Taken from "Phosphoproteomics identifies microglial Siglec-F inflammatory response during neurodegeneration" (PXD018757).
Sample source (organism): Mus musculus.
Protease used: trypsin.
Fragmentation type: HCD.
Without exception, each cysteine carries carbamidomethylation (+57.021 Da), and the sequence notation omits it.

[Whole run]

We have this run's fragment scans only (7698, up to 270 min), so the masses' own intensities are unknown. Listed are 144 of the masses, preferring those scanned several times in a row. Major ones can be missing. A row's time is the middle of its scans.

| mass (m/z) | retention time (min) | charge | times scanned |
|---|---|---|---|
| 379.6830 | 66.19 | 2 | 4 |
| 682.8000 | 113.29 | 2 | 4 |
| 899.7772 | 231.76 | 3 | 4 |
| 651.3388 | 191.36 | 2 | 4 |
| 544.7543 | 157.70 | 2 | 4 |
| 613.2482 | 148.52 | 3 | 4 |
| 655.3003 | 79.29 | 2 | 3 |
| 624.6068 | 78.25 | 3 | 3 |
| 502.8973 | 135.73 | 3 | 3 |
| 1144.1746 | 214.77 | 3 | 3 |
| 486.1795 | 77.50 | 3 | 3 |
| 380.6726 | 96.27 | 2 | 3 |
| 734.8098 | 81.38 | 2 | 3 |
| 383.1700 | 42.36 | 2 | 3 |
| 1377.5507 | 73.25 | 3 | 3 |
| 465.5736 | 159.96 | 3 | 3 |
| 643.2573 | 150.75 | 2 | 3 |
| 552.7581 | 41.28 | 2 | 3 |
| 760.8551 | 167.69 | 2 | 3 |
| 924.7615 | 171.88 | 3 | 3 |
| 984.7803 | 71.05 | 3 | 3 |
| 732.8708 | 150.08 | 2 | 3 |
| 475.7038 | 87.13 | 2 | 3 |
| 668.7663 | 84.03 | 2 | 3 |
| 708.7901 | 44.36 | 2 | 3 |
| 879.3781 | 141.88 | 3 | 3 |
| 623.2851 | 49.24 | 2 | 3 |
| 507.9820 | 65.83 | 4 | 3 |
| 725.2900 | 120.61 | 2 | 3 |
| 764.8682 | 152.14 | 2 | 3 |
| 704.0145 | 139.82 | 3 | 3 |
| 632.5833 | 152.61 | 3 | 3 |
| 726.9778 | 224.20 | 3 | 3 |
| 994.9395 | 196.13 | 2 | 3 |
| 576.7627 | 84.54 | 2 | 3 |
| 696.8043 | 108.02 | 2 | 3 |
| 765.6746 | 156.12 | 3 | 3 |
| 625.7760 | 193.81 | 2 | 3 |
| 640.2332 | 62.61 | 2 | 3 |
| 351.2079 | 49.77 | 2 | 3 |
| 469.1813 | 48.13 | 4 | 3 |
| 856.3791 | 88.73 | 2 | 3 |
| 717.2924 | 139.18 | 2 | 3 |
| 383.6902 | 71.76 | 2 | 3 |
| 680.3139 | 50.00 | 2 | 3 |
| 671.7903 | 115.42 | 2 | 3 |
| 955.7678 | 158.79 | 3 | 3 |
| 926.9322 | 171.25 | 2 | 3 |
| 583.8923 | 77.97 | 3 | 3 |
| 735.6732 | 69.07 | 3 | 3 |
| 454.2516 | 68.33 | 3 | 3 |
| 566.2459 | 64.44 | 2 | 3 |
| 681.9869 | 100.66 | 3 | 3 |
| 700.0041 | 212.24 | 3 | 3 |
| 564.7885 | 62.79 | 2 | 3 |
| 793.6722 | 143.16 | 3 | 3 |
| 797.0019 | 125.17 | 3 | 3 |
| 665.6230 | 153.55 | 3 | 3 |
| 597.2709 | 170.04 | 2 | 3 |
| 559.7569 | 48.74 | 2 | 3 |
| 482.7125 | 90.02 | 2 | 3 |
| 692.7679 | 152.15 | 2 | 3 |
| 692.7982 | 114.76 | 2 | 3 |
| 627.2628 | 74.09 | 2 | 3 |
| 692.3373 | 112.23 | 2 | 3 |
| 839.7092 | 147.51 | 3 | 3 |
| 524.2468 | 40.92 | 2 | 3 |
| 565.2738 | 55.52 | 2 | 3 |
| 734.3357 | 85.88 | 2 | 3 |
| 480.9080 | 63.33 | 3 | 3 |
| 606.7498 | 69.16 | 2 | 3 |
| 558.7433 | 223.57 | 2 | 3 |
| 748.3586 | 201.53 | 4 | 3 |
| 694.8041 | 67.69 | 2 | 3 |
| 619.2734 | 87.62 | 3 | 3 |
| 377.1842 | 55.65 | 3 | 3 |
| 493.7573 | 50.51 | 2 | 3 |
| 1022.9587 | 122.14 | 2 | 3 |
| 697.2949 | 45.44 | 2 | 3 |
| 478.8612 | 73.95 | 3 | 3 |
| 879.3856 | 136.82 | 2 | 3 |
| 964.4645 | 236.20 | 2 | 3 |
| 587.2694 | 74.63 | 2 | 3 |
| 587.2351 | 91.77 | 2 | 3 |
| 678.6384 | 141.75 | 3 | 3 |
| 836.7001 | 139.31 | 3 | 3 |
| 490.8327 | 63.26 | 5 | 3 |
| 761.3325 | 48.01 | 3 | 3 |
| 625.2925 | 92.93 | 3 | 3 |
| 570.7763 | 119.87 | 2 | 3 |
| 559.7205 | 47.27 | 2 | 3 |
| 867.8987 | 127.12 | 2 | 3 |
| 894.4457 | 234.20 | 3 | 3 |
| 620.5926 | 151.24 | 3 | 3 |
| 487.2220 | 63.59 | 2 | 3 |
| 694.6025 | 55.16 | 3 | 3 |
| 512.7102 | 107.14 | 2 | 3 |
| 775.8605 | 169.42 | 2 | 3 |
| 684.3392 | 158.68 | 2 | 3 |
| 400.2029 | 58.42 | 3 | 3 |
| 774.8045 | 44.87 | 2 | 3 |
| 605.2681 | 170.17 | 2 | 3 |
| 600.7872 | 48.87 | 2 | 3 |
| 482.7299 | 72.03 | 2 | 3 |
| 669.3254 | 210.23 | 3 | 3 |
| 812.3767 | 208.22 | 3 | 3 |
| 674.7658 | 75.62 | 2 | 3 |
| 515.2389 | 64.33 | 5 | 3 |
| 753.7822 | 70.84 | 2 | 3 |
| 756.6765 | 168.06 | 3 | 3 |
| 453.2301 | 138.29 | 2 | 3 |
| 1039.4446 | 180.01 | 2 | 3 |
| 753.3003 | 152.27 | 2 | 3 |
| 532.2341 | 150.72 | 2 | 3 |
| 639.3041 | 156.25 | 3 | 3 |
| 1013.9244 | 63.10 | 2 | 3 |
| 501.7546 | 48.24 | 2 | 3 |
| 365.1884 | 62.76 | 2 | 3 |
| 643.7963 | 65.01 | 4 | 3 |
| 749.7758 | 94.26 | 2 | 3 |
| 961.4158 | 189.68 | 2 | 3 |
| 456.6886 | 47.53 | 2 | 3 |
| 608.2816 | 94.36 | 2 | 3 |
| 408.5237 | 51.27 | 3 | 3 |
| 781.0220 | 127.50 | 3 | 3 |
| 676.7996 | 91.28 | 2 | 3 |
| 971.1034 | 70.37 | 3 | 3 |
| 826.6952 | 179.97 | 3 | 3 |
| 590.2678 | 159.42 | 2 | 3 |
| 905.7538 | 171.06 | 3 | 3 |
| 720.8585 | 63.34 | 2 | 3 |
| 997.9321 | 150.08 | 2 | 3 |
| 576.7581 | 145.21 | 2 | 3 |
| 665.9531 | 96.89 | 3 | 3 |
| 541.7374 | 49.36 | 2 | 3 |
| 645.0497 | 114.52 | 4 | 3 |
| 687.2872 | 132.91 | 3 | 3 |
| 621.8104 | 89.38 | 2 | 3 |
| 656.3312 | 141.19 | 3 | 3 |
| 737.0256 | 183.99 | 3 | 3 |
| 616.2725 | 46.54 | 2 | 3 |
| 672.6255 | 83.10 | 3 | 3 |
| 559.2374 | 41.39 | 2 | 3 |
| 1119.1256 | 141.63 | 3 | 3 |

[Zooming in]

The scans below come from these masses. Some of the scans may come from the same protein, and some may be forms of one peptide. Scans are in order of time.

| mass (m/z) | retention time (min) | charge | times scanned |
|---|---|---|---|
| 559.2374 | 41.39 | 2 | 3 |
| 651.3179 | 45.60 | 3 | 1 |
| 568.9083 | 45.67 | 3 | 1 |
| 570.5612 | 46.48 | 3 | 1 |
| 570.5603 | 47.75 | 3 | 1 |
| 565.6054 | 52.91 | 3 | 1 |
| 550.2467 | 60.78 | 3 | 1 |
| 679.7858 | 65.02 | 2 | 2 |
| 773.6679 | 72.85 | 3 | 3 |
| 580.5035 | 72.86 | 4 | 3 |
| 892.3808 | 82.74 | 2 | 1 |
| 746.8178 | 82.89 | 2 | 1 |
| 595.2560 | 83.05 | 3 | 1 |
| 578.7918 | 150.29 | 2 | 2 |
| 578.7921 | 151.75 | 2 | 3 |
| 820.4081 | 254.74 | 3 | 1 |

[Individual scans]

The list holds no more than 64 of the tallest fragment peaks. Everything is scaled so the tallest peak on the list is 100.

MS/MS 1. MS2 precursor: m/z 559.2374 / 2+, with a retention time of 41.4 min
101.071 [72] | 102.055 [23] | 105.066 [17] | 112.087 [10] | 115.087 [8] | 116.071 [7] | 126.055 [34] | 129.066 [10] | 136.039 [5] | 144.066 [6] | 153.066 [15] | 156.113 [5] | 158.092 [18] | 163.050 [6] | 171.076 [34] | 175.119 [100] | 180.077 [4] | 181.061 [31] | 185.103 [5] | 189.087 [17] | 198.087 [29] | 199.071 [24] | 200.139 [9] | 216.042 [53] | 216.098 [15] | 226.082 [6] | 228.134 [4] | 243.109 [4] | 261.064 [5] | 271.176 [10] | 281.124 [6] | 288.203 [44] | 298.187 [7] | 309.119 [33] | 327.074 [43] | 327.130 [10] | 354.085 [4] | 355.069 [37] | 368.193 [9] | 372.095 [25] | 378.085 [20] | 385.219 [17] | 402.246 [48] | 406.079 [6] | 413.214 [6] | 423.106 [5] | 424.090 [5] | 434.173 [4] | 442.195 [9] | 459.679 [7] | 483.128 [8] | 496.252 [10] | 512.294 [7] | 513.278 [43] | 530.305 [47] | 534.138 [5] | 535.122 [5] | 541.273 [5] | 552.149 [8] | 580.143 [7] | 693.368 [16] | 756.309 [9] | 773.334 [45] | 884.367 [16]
Fragment matches:
175.119 → y1 +R
288.203 → y2 +L
402.246 → y3 +N
530.305 → y4 +Q
773.334 → y5 +Y(ph)
158.092 → y1-NH3
271.176 → y2-NH3
385.219 → y3-NH3
512.294 → y4-H2O
513.278 → y4-NH3
756.309 → y5-NH3
884.367 → y6-NH3
199.071 → b2-H2O
327.130 → b3-H2O
102.055 → a1
189.087 → a2
198.087 → int SQ-H2O
200.139 → int NL-CO
216.098 → int SQ
228.134 → int NL
243.109 → int QN
372.095 → int QY(ph)
101.071 → immonium Q
112.087 → immonium R-NH3
216.042 → immonium Y(ph)
ID: ESQY(ph)QNLR
Reliability: firm
Protein: IQ motif and SEC7 domain-containing protein 2 (Iqsec2, Q5DU25)

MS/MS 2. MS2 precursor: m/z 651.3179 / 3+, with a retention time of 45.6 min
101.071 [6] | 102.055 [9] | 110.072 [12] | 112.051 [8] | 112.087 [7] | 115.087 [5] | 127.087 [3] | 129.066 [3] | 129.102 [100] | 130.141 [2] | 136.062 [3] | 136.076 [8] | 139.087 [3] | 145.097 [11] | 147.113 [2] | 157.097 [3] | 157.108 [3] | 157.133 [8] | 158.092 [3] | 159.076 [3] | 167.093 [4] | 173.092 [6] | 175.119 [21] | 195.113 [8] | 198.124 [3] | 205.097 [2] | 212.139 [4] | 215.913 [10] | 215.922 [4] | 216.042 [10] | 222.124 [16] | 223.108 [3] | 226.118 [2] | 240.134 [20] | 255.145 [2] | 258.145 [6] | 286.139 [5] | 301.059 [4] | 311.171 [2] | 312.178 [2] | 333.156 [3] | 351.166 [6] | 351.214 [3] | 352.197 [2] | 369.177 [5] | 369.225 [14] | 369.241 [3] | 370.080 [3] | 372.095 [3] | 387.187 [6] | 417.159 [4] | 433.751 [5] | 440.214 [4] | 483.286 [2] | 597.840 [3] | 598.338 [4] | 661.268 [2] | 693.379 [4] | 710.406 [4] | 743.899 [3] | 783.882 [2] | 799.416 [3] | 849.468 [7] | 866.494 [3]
Fragment matches:
175.119 → y1 +R
369.225 → y3 +PP
710.406 → y6 +GQR
866.494 → y8 +GV
433.751 → y8^2+
483.286 → y9^2+ +V
597.840 → y12^2+ +SAA
258.145 → b2 +EK
387.187 → b3 +E
157.108 → y1-H2O
158.092 → y1-NH3
255.145 → y2-NH3
351.214 → y3-H2O
352.197 → y3-NH3
693.379 → y6-NH3
849.468 → y8-NH3
240.134 → b2-H2O
369.177 → b3-H2O
440.214 → b4-H2O
102.055 → a1
372.095 → int AGY(ph)
101.071 → immonium Q
112.087 → immonium R-NH3
136.076 → immonium Y
216.042 → immonium Y(ph)
ID: EKEAGY(ph)SAAVGVGQRPPR
Reliability: good
Protein: IQ motif and SEC7 domain-containing protein 2 (Iqsec2, Q5DU25)

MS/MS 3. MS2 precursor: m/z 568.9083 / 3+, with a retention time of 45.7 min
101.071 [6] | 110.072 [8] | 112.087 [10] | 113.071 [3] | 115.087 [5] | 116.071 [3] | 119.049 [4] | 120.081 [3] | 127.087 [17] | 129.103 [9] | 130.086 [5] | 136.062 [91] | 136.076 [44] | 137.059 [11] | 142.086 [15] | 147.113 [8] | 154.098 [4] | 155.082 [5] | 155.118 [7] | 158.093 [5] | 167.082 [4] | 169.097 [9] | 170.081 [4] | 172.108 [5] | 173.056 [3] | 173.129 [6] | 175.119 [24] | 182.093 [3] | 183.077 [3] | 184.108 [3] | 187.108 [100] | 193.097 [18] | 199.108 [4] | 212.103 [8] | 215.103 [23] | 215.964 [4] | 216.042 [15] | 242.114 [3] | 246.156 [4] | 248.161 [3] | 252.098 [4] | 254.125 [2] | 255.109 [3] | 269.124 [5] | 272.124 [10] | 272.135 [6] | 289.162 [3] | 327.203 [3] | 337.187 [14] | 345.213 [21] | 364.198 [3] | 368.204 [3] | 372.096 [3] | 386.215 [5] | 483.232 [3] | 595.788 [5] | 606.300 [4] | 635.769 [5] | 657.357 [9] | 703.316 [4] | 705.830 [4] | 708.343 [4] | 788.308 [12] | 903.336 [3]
Fragment matches:
175.119 → y1 +R
289.162 → y2 +N
788.308 → y6
903.336 → y7 +D
635.769 → y10^2+ +PNR
215.103 → b2 +DV
272.124 → b3 +G
158.093 → y1-NH3
272.135 → y2-NH3
187.108 → a2
368.204 → int PNR
372.096 → int GAY(ph)
483.232 → int PNRD
101.071 → immonium Q
112.087 → immonium R-NH3
136.076 → immonium Y
216.042 → immonium Y(ph)
ID: DVGYPNRDGAY(ph)QNR
Reliability: good
Runners-up: DVGY(ph)PNRDGAYQNR, speculative
Localization is not certain.
Protein: IQ motif and SEC7 domain-containing protein 2 (Iqsec2, Q5DU25)

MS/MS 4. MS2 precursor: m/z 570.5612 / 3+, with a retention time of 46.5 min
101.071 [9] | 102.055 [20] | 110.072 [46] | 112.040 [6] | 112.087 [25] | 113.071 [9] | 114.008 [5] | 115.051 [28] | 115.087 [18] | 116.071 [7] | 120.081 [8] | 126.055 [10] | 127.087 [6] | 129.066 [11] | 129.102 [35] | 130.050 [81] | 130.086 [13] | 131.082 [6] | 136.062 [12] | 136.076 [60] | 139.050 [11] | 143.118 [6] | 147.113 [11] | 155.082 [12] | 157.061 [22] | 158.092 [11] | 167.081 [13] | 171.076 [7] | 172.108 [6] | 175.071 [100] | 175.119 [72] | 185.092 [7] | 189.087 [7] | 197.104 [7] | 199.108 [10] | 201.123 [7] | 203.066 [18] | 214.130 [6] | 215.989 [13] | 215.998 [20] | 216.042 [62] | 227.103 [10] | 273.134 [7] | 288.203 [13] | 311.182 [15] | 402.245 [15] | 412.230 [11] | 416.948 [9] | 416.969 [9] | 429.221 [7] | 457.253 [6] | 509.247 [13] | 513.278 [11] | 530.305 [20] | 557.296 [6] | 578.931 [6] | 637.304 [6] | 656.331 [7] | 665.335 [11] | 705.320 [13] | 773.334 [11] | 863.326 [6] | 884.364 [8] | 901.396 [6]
Relative to scan 1, the neutral mass is about 592.20 Da heavier. The peaks in common include scan 1's y1, y2, y3, y4 and y5.
Fragment matches:
175.119 → y1 +R
288.203 → y2 +L
402.245 → y3 +N
530.305 → y4 +Q
773.334 → y5 +Y(ph)
901.396 → y6 +Q
203.066 → b2 +DS
158.092 → y1-NH3
513.278 → y4-NH3
884.364 → y6-NH3
705.320 → y11-H3PO4^2+
175.071 → a2
311.182 → int PGR
101.071 → immonium Q
102.055 → immonium E
112.087 → immonium R-NH3
136.076 → immonium Y
216.042 → immonium Y(ph)
ID: DSPGRES(ph)QY(ph)QNLR
Reliability: firm
Protein: IQ motif and SEC7 domain-containing protein 2 (Iqsec2, Q5DU25)

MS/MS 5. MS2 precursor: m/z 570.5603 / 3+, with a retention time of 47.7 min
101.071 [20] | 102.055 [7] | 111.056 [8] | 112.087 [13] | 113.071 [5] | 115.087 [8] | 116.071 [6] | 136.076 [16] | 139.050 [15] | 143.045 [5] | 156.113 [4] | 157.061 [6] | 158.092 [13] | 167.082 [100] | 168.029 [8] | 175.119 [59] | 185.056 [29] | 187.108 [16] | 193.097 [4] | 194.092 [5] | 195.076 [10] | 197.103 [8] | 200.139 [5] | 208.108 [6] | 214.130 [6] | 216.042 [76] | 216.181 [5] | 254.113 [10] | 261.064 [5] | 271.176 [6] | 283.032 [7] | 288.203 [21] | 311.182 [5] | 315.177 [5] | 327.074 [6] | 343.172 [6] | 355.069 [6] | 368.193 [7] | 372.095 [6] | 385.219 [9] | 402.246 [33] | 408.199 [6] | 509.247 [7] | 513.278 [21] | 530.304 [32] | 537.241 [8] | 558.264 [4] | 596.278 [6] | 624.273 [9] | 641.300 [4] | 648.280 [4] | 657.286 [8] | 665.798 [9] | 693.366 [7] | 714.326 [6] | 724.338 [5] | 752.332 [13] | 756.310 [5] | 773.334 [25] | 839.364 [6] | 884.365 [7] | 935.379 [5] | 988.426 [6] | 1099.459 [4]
Same precursor as scan 4. A modification may sit on another residue here, which would move the fragments between the two sites. The peaks in common include scan 4's y1, y2, y3, y4 and y5.
Fragment matches:
175.119 → y1 +R
288.203 → y2 +L
402.246 → y3 +N
530.304 → y4 +Q
773.334 → y5 +Y(ph)
988.426 → y7 +SQ
665.798 → y10^2+ +GRE
714.326 → y11^2+ +P
283.032 → b2 +DS(ph)
158.092 → y1-NH3
271.176 → y2-NH3
385.219 → y3-NH3
513.278 → y4-NH3
756.310 → y5-NH3
884.365 → y6-NH3
1099.459 → y8-H2O
657.286 → y10-NH3^2+
185.056 → b2-H3PO4
624.273 → b6-H3PO4
839.364 → b8-H3PO4
214.130 → int GR
311.182 → int PGR
343.172 → int GRE
372.095 → int QY(ph)
101.071 → immonium Q
102.055 → immonium E
112.087 → immonium R-NH3
136.076 → immonium Y
216.042 → immonium Y(ph)
ID: DS(ph)PGRESQY(ph)QNLR
Reliability: firm
Protein: IQ motif and SEC7 domain-containing protein 2 (Iqsec2, Q5DU25)

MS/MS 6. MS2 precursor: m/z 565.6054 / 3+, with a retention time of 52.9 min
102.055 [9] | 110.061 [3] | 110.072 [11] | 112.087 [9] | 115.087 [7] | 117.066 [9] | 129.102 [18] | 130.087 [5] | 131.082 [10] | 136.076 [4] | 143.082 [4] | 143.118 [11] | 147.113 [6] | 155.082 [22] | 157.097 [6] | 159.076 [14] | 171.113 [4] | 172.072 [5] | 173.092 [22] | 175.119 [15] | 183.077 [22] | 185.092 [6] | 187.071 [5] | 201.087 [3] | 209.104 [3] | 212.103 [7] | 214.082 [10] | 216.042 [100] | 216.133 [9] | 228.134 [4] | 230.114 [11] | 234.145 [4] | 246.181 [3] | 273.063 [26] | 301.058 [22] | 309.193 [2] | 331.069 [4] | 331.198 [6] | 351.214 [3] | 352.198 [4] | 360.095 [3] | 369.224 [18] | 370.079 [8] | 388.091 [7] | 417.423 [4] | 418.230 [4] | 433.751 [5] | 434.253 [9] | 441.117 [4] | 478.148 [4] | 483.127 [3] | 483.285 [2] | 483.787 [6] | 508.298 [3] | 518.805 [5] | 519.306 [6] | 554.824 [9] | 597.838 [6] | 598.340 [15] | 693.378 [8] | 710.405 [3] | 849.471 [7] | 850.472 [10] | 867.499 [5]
Compared with scan 2, this peptide measures about 257.14 Da lighter. The peaks in common include that scan's y1, y3, y6, y8^2+, y9^2+ and y12^2+.
Fragment matches:
175.119 → y1 +R
369.224 → y3 +PP
710.405 → y6 +GQR
433.751 → y8^2+ +GV
483.285 → y9^2+ +V
518.805 → y10^2+ +A
597.838 → y12^2+ +SA
201.087 → b2 +EA
351.214 → y3-H2O
352.198 → y3-NH3
508.298 → y4-NH3
693.378 → y6-NH3
849.471 → y8-NH3
183.077 → b2-H2O
483.127 → b4-H2O
102.055 → a1
173.092 → a2
230.114 → a3
228.134 → int AVG
370.079 → int GY(ph)S-H2O
388.091 → int GY(ph)S
112.087 → immonium R-NH3
136.076 → immonium Y
216.042 → immonium Y(ph)
519.306 → y10^2+ isotope
ID: EAGY(ph)SAAVGVGQRPPR
Reliability: firm
Protein: IQ motif and SEC7 domain-containing protein 2 (Iqsec2, Q5DU25)

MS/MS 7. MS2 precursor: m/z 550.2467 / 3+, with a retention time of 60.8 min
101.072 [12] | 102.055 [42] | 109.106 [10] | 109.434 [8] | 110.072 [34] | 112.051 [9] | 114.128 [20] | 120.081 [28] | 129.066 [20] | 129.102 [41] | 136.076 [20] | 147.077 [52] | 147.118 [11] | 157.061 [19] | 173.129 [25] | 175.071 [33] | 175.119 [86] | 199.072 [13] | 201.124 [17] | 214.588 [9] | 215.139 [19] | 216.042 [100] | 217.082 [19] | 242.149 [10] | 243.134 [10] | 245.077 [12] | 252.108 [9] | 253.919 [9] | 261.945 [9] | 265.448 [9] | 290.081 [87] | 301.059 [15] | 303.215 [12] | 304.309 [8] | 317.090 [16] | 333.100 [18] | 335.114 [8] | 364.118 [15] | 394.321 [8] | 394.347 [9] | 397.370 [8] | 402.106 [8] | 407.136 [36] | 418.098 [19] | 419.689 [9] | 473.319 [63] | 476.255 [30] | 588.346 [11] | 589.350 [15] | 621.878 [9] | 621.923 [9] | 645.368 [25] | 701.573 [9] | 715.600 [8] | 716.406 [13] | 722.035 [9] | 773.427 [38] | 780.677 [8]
Fragment matches:
175.119 → y1 +R
303.215 → y2 +K
473.319 → y4 +GL
588.346 → y5 +D
645.368 → y6 +G
716.406 → y7 +A
773.427 → y8 +G
175.071 → b2 +SS
157.061 → b2-H2O
147.077 → a2
402.106 → int TY(ph)G
102.055 → immonium E
136.076 → immonium Y
216.042 → immonium Y(ph)
ID: SSLEDTY(ph)GAGDGLKR
Reliability: tentative
Runners-up: SSLEDT(ph)YGAGDGLKR, speculative; SS(ph)LEDTYGAGDGLKR, speculative; S(ph)SLEDTYGAGDGLKR, speculative
Localization is not certain.
Protein: IQ motif and SEC7 domain-containing protein 2 (Iqsec2, Q5DU25)

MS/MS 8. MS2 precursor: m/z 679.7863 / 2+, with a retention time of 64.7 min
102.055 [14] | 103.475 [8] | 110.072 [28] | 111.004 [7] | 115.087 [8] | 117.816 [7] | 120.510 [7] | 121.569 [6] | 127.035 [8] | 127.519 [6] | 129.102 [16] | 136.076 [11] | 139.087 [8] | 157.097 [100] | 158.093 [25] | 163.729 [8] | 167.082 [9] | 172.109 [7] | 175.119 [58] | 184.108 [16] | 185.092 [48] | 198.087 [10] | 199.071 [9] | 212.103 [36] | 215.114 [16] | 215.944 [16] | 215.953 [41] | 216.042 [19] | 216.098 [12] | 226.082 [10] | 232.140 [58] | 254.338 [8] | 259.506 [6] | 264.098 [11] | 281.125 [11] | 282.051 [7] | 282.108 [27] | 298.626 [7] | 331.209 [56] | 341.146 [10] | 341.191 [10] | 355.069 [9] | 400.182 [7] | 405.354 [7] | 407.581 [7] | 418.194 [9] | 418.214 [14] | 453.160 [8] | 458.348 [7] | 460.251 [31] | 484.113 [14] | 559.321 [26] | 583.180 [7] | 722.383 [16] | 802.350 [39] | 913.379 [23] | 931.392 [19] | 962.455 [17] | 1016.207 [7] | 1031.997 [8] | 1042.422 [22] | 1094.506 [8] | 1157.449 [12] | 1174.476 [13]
Fragment matches:
175.119 → y1 +R
232.140 → y2 +G
331.209 → y3 +V
460.251 → y4 +E
559.321 → y5 +V
802.350 → y6 +Y(ph)
931.392 → y7 +E
1174.476 → y9 +NE
185.092 → b2 +SP
158.093 → y1-NH3
215.114 → y2-NH3
913.379 → y7-H2O
1042.422 → y8-H2O
1157.449 → y9-NH3
167.082 → b2-H2O
281.125 → b3-H2O
282.108 → b3-NH3
157.097 → a2
184.108 → int PN-CO
212.103 → int PN
341.146 → int PNE
102.055 → immonium E
136.076 → immonium Y
216.042 → immonium Y(ph)
ID: SPNEEY(ph)VEVGR
Reliability: firm
Protein: cAMP-dependent protein kinase type I-beta regulatory subunit (Prkar1b, P12849)

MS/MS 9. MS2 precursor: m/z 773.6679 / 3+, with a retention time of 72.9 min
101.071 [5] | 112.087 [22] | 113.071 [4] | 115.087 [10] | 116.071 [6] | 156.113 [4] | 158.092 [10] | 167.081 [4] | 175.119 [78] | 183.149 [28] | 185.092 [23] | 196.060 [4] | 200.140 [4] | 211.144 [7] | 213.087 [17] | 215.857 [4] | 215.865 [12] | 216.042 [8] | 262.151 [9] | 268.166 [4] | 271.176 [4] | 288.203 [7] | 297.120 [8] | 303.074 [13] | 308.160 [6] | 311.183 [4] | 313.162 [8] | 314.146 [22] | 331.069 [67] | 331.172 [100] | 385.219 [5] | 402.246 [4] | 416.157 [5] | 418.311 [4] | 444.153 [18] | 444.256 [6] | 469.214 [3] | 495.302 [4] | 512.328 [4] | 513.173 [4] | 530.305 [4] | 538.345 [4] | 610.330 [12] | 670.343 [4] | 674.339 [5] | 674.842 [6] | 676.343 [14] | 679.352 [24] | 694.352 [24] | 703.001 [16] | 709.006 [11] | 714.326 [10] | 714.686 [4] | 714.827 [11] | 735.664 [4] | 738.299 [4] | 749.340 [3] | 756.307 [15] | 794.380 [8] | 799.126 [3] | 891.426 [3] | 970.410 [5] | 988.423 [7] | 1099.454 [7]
Compared with scan 4, the neutral mass is about 609.32 Da heavier. Recurring here: scan 4's y1, y2, y3 and y4.
Fragment matches:
175.119 → y1 +R
288.203 → y2 +L
402.246 → y3 +N
530.305 → y4 +Q
988.423 → y7 +SQY(ph)
714.326 → y11^2+
213.087 → b2 +DP
610.330 → b6
158.092 → y1-NH3
271.176 → y2-NH3
385.219 → y3-NH3
756.307 → y5-NH3
970.410 → y7-H2O
1099.454 → y8-H2O
308.160 → b3-H2O
794.380 → b8-H3PO4
891.426 → b9-H3PO4
185.092 → a2
268.166 → int PLG
311.183 → int PGR
495.302 → int PLGAR
101.071 → immonium Q
112.087 → immonium R-NH3
216.042 → immonium Y(ph)
714.827 → y11^2+ isotope
ID: DPLGARDS(ph)PGRESQY(ph)QNLR
Reliability: good
Runners-up: DPLGARDS(ph)PGRES(ph)QYQNLR, speculative
Localization is not certain.
Protein: IQ motif and SEC7 domain-containing protein 2 (Iqsec2, Q5DU25)

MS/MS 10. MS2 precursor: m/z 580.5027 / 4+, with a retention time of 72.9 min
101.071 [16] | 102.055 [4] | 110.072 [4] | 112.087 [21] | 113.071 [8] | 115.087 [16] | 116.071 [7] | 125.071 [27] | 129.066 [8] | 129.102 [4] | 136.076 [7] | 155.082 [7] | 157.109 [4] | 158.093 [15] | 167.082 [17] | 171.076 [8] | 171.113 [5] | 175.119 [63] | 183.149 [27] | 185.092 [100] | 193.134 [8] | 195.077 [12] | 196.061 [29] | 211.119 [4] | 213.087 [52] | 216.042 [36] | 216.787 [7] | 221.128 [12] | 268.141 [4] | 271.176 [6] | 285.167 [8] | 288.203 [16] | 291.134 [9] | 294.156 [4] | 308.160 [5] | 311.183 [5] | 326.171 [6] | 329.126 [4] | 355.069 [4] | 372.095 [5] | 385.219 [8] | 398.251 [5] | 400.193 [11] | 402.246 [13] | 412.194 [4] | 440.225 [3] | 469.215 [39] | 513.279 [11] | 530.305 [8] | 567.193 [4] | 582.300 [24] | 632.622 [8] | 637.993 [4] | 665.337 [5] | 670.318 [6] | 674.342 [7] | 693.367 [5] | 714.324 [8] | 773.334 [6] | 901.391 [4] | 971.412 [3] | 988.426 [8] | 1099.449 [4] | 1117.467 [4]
The same neutral mass as scan 9, at another charge and at about the same time. The peaks in common include scan 9's b2, y1, y2, y3, y4, y7 and y11^2+.
Fragment matches:
175.119 → y1 +R
288.203 → y2 +L
402.246 → y3 +N
530.305 → y4 +Q
773.334 → y5 +Y(ph)
901.391 → y6 +Q
988.426 → y7 +S
1117.467 → y8 +E
714.324 → y11^2+ +PGR
213.087 → b2 +DP
326.171 → b3 +L
157.109 → y1-H2O
158.093 → y1-NH3
271.176 → y2-NH3
385.219 → y3-NH3
513.279 → y4-NH3
1099.449 → y8-H2O
195.077 → b2-H2O
308.160 → b3-H2O
185.092 → a2
129.066 → int GA
155.082 → int PG
171.113 → int LG
285.167 → int GAR
311.183 → int PGR
372.095 → int QY(ph)
398.251 → int LGAR
400.193 → int GARD
440.225 → int PGRE
101.071 → immonium Q
102.055 → immonium E
112.087 → immonium R-NH3
136.076 → immonium Y
216.042 → immonium Y(ph)
ID: DPLGARDS(ph)PGRESQY(ph)QNLR
Reliability: fair
Runners-up: DPLGARDS(ph)PGRES(ph)QYQNLR, speculative
Localization is not certain.
Protein: IQ motif and SEC7 domain-containing protein 2 (Iqsec2, Q5DU25)

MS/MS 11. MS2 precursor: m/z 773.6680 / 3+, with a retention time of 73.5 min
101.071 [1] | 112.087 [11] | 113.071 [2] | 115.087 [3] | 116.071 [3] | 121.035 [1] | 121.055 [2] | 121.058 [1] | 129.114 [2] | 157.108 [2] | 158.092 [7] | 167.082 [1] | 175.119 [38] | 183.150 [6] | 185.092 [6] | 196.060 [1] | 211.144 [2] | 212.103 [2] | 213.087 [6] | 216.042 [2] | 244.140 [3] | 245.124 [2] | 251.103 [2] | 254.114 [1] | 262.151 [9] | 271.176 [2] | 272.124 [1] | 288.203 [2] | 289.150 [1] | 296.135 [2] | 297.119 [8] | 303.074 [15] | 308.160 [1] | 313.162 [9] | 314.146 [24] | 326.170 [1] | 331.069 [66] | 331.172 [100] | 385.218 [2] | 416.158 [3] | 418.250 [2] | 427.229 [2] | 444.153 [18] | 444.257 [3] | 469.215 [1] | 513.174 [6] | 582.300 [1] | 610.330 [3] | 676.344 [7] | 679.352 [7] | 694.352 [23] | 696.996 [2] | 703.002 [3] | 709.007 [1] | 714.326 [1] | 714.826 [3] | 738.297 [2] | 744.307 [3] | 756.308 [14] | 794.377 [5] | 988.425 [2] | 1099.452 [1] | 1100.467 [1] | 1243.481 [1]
Same precursor as scan 9. The peaks in common include that scan's b2, b6, y1, y2, y7 and y11^2+.
Fragment matches:
175.119 → y1 +R
288.203 → y2 +L
988.425 → y7
714.326 → y11^2+
213.087 → b2 +DP
326.170 → b3 +L
610.330 → b6 +GAR
157.108 → y1-H2O
158.092 → y1-NH3
271.176 → y2-NH3
385.218 → y3-NH3
756.308 → y5-NH3
1099.452 → y8-H2O
308.160 → b3-H2O
794.377 → b8-H3PO4
185.092 → a2
101.071 → immonium Q
112.087 → immonium R-NH3
129.114 → immonium R
216.042 → immonium Y(ph)
ID: DPLGARDS(ph)PGRESQY(ph)QNLR
Reliability: fair
Runners-up: DPLGARDS(ph)PGRES(ph)QYQNLR, speculative
Localization is not certain.
Protein: IQ motif and SEC7 domain-containing protein 2 (Iqsec2, Q5DU25)

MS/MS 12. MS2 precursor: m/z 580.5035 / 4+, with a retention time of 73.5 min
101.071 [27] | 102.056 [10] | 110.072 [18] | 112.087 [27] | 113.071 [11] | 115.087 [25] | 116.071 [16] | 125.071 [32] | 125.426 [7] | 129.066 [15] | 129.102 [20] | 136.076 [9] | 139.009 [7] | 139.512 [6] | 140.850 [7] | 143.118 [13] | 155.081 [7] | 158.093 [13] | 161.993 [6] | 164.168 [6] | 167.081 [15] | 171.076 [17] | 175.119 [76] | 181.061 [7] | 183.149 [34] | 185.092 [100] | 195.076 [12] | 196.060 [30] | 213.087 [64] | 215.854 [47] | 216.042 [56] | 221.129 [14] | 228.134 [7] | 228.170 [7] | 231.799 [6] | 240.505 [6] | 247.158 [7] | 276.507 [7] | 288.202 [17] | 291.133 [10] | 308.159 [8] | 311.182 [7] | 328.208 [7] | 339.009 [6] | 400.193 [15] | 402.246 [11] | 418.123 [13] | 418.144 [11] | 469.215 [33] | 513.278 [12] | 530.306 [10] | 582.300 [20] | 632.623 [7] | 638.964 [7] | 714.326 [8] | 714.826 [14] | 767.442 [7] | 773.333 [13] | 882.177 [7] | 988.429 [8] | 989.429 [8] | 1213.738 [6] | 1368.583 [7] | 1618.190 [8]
The same neutral mass as scan 9, at another charge. The peaks in common include scan 9's b2, y1, y2, y3, y4, y7 and y11^2+.
Fragment matches:
175.119 → y1 +R
288.202 → y2 +L
402.246 → y3 +N
530.306 → y4 +Q
773.333 → y5 +Y(ph)
988.429 → y7 +SQ
714.326 → y11^2+
213.087 → b2 +DP
158.093 → y1-NH3
513.278 → y4-NH3
195.076 → b2-H2O
308.159 → b3-H2O
185.092 → a2
311.182 → int PGR
400.193 → int GARD
101.071 → immonium Q
102.056 → immonium E
112.087 → immonium R-NH3
136.076 → immonium Y
216.042 → immonium Y(ph)
989.429 → y7 isotope
ID: DPLGARDS(ph)PGRESQY(ph)QNLR
Reliability: good
Protein: IQ motif and SEC7 domain-containing protein 2 (Iqsec2, Q5DU25)

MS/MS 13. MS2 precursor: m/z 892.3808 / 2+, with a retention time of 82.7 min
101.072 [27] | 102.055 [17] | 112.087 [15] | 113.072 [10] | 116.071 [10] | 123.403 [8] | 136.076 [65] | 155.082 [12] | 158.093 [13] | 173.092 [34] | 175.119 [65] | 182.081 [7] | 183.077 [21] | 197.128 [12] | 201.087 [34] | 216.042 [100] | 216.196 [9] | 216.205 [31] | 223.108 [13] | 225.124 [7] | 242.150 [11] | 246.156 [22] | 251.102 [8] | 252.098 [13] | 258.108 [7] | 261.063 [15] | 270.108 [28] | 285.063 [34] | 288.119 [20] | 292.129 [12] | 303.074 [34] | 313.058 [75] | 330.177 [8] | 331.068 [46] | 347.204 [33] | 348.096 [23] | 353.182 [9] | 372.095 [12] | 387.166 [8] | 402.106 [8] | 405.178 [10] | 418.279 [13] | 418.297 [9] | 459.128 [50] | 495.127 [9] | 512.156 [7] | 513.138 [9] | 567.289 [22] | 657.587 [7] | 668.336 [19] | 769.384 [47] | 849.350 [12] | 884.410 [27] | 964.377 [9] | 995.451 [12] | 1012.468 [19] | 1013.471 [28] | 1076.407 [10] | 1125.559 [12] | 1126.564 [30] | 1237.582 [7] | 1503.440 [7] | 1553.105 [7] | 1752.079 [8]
Fragment matches:
175.119 → y1 +R
246.156 → y2 +A
347.204 → y3 +T
567.289 → y5 +GY
668.336 → y6 +T
769.384 → y7 +T
884.410 → y8 +D
1012.468 → y9 +Q
1125.559 → y10 +L
201.087 → b2 +EA
288.119 → b3 +S
158.093 → y1-NH3
330.177 → y3-NH3
995.451 → y9-NH3
183.077 → b2-H2O
270.108 → b3-H2O
513.138 → b4-H2O
102.055 → a1
173.092 → a2
402.106 → int ASY(ph)
459.128 → int SY(ph)Q
101.072 → immonium Q
112.087 → immonium R-NH3
136.076 → immonium Y
216.042 → immonium Y(ph)
ID: EASY(ph)QLQDTTGYTAR
Reliability: good
Runners-up: EAS(ph)YQLQDTTGYTAR, speculative
Localization is not certain.
Protein: IQ motif and SEC7 domain-containing protein 2 (Iqsec2, Q5DU25)

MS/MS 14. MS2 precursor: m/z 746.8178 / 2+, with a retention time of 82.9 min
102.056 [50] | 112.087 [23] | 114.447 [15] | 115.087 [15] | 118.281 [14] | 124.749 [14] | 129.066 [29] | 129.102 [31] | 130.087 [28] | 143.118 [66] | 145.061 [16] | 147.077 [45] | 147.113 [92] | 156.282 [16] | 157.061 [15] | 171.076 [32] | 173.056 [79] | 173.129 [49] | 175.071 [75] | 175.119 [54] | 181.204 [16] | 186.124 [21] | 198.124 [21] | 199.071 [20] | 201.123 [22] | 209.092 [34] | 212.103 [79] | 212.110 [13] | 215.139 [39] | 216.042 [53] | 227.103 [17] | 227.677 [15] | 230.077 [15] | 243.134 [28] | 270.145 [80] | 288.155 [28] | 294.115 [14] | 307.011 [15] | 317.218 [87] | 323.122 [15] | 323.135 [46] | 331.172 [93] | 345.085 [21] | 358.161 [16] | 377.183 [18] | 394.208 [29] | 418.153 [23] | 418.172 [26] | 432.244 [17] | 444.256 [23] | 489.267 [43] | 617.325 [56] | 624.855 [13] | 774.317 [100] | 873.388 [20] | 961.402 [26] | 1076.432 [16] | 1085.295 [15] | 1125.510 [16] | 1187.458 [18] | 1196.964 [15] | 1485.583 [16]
Fragment matches:
147.113 → y1 +K
317.218 → y3 +GL
432.244 → y4 +D
489.267 → y5 +G
617.325 → y7 +GA
961.402 → y9 +TY(ph)
1076.432 → y10 +D
175.071 → b2 +SS
288.155 → b3 +L
129.102 → y1-H2O
130.087 → y1-NH3
1187.458 → y11-H2O
157.061 → b2-H2O
270.145 → b3-H2O
147.077 → a2
230.077 → int GDG
358.161 → int LED
102.056 → immonium E
216.042 → immonium Y(ph)
ID: SSLEDTY(ph)GAGDGLK
Reliability: good
Protein: IQ motif and SEC7 domain-containing protein 2 (Iqsec2, Q5DU25)

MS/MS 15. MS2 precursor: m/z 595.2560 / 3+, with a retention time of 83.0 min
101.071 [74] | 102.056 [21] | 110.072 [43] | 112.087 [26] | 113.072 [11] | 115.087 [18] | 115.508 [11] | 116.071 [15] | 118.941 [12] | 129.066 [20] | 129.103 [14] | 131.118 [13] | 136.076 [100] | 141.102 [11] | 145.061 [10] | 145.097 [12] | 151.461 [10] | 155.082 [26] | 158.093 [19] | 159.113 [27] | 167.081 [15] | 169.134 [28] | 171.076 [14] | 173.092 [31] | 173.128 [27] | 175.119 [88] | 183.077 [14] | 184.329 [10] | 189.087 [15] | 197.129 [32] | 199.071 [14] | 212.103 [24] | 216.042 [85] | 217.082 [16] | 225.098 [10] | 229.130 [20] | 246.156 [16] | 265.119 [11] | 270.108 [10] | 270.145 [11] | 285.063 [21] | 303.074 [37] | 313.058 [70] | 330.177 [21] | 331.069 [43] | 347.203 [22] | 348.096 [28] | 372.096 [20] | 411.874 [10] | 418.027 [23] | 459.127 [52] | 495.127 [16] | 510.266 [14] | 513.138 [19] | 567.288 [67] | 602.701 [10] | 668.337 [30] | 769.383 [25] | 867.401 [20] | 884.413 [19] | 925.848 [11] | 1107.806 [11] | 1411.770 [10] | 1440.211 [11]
The same neutral mass as scan 13, at another charge and at about the same time. Recurring here: that scan's y1, y2, y3, y5, y6, y7 and y8.
Fragment matches:
175.119 → y1 +R
246.156 → y2 +A
347.203 → y3 +T
510.266 → y4 +Y
567.288 → y5 +G
668.337 → y6 +T
769.383 → y7 +T
884.413 → y8 +D
158.093 → y1-NH3
229.130 → y2-NH3
330.177 → y3-NH3
183.077 → b2-H2O
270.108 → b3-H2O
513.138 → b4-H2O
102.056 → a1
173.092 → a2
459.127 → int SY(ph)Q
101.071 → immonium Q
112.087 → immonium R-NH3
136.076 → immonium Y
216.042 → immonium Y(ph)
ID: EASY(ph)QLQDTTGYTAR
Reliability: fair
Runners-up: EAS(ph)YQLQDTTGYTAR, speculative
Localization is not certain.
Protein: IQ motif and SEC7 domain-containing protein 2 (Iqsec2, Q5DU25)

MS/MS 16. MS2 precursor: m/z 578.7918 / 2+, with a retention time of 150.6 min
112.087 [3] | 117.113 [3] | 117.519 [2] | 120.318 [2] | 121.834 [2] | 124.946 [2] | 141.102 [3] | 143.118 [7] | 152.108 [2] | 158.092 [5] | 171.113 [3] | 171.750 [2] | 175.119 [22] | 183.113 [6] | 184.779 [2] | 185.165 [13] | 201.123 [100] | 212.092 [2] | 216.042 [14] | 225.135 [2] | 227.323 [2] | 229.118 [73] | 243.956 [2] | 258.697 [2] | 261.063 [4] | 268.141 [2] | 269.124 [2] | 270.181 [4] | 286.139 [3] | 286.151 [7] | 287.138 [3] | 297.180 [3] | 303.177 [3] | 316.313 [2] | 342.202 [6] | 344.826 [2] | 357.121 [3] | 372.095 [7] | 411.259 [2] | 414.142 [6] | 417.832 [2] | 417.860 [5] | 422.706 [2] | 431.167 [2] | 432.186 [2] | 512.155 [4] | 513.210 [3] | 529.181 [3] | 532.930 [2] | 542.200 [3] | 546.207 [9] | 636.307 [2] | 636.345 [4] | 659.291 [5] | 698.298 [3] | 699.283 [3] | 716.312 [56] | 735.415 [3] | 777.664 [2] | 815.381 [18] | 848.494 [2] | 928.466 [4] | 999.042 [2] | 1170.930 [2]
Fragment matches:
175.119 → y1 +R
303.177 → y2 +Q
546.207 → y3 +Y(ph)
659.291 → y4 +I
716.312 → y5 +G
815.381 → y6 +V
928.466 → y7 +L
229.118 → b2 +DL
342.202 → b3 +L
158.092 → y1-NH3
286.151 → y2-NH3
529.181 → y3-NH3
699.283 → y5-NH3
201.123 → a2
143.118 → int GI-CO
171.113 → int GI
270.181 → int LVG
357.121 → int IY(ph)
372.095 → int Y(ph)Q
414.142 → int GIY(ph)
513.210 → int VGIY(ph)
542.200 → int GIY(ph)Q
112.087 → immonium R-NH3
216.042 → immonium Y(ph)
ID: DLLVGIY(ph)QR
Reliability: firm
Protein: IQ motif and SEC7 domain-containing protein 2 (Iqsec2, Q5DU25)

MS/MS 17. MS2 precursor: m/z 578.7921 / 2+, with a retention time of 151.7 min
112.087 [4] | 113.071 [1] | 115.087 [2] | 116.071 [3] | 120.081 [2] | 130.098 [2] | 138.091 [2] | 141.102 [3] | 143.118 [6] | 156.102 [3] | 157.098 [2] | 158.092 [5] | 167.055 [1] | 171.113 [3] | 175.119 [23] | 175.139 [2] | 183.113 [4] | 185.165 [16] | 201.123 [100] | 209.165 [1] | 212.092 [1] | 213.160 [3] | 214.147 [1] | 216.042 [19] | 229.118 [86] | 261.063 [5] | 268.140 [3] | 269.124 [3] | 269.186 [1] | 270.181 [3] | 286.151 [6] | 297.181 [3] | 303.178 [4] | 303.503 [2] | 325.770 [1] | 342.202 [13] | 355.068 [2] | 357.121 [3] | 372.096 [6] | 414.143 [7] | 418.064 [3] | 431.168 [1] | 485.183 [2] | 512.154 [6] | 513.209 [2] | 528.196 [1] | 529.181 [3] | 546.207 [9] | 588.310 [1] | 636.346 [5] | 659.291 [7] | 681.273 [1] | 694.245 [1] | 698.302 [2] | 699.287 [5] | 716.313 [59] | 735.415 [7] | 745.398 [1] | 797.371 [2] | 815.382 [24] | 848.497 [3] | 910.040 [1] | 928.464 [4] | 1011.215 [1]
Same precursor as scan 16. Recurring here: that scan's b3, y1, y2, y3, y4, y5, y6 and y7.
Fragment matches:
175.119 → y1 +R
303.178 → y2 +Q
546.207 → y3 +Y(ph)
659.291 → y4 +I
716.313 → y5 +G
815.382 → y6 +V
928.464 → y7 +L
229.118 → b2 +DL
342.202 → b3 +L
158.092 → y1-NH3
286.151 → y2-NH3
528.196 → y3-H2O
529.181 → y3-NH3
699.287 → y5-NH3
201.123 → a2
143.118 → int GI-CO
157.098 → int VG
171.113 → int GI
185.165 → int LV-CO
213.160 → int LV
270.181 → int LVG
357.121 → int IY(ph)
372.096 → int Y(ph)Q
414.143 → int GIY(ph)
485.183 → int IY(ph)Q
513.209 → int VGIY(ph)
112.087 → immonium R-NH3
216.042 → immonium Y(ph)
ID: DLLVGIY(ph)QR
Reliability: firm
Protein: IQ motif and SEC7 domain-containing protein 2 (Iqsec2, Q5DU25)

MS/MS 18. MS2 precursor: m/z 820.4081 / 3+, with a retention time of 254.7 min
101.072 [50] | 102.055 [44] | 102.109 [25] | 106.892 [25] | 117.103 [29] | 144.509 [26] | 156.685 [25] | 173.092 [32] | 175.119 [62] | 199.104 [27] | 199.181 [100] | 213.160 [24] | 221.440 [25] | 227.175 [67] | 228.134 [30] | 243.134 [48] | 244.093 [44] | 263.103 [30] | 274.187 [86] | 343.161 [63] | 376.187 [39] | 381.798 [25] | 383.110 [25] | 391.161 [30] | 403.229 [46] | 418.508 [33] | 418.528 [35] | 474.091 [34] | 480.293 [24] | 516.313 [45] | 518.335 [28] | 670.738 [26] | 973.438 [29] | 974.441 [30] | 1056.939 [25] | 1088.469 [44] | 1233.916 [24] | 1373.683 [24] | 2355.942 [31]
Fragment matches:
175.119 → y1 +R
274.187 → y2 +V
403.229 → y3 +E
516.313 → y4 +L
973.438 → y7 +DY(ph)V
1088.469 → y8 +D
227.175 → b2 +LI
199.181 → a2
343.161 → int VQD
376.187 → int DFI
391.161 → int QDF
474.091 → int DDY(ph)
101.072 → immonium Q
102.055 → immonium E
974.441 → y7 isotope
ID: LIVQDFILEATQDDY(ph)VLEVR
Reliability: good
Protein: Receptor-type tyrosine-protein phosphatase zeta (Ptprz1, B9EKR1)

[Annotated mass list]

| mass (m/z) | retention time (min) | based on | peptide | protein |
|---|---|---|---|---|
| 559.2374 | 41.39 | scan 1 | ESQY(ph)QNLR | Iqsec2 |
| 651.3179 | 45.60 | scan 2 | EKEAGY(ph)SAAVGVGQRPPR | Iqsec2 |
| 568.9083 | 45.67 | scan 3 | DVGYPNRDGAY(ph)QNR (site uncertain) | Iqsec2 |
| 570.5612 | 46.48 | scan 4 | DSPGRES(ph)QY(ph)QNLR | Iqsec2 |
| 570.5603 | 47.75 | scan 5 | DS(ph)PGRESQY(ph)QNLR | Iqsec2 |
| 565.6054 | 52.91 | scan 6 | EAGY(ph)SAAVGVGQRPPR | Iqsec2 |
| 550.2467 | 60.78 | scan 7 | SSLEDTY(ph)GAGDGLKR (site uncertain) | Iqsec2 |
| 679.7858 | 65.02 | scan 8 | SPNEEY(ph)VEVGR | Prkar1b |
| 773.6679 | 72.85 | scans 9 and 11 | DPLGARDS(ph)PGRESQY(ph)QNLR (site uncertain) | Iqsec2 |
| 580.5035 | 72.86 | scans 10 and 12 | DPLGARDS(ph)PGRESQY(ph)QNLR | Iqsec2 |
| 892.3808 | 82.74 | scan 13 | EASY(ph)QLQDTTGYTAR (site uncertain) | Iqsec2 |
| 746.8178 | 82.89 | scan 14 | SSLEDTY(ph)GAGDGLK | Iqsec2 |
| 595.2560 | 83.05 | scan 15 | EASY(ph)QLQDTTGYTAR (site uncertain) | Iqsec2 |
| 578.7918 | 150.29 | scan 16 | DLLVGIY(ph)QR | Iqsec2 |
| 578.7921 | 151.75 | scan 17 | DLLVGIY(ph)QR | Iqsec2 |
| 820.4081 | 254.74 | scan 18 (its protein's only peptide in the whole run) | LIVQDFILEATQDDY(ph)VLEVR | Ptprz1 (rests on one peptide) |

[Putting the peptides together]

- Scans 1, 2, 3, 4, 5, 6, 7, 9, 10, 11, 12, 13, 14, 15, 16 and 17: 10 peptides of IQ motif and SEC7 domain-containing protein 2 (Iqsec2, Q5DU25). These scans cover residues 75-93, 113-126, 136-150, 183-200, 917-925 and 1113-1127 of its 1478 residues.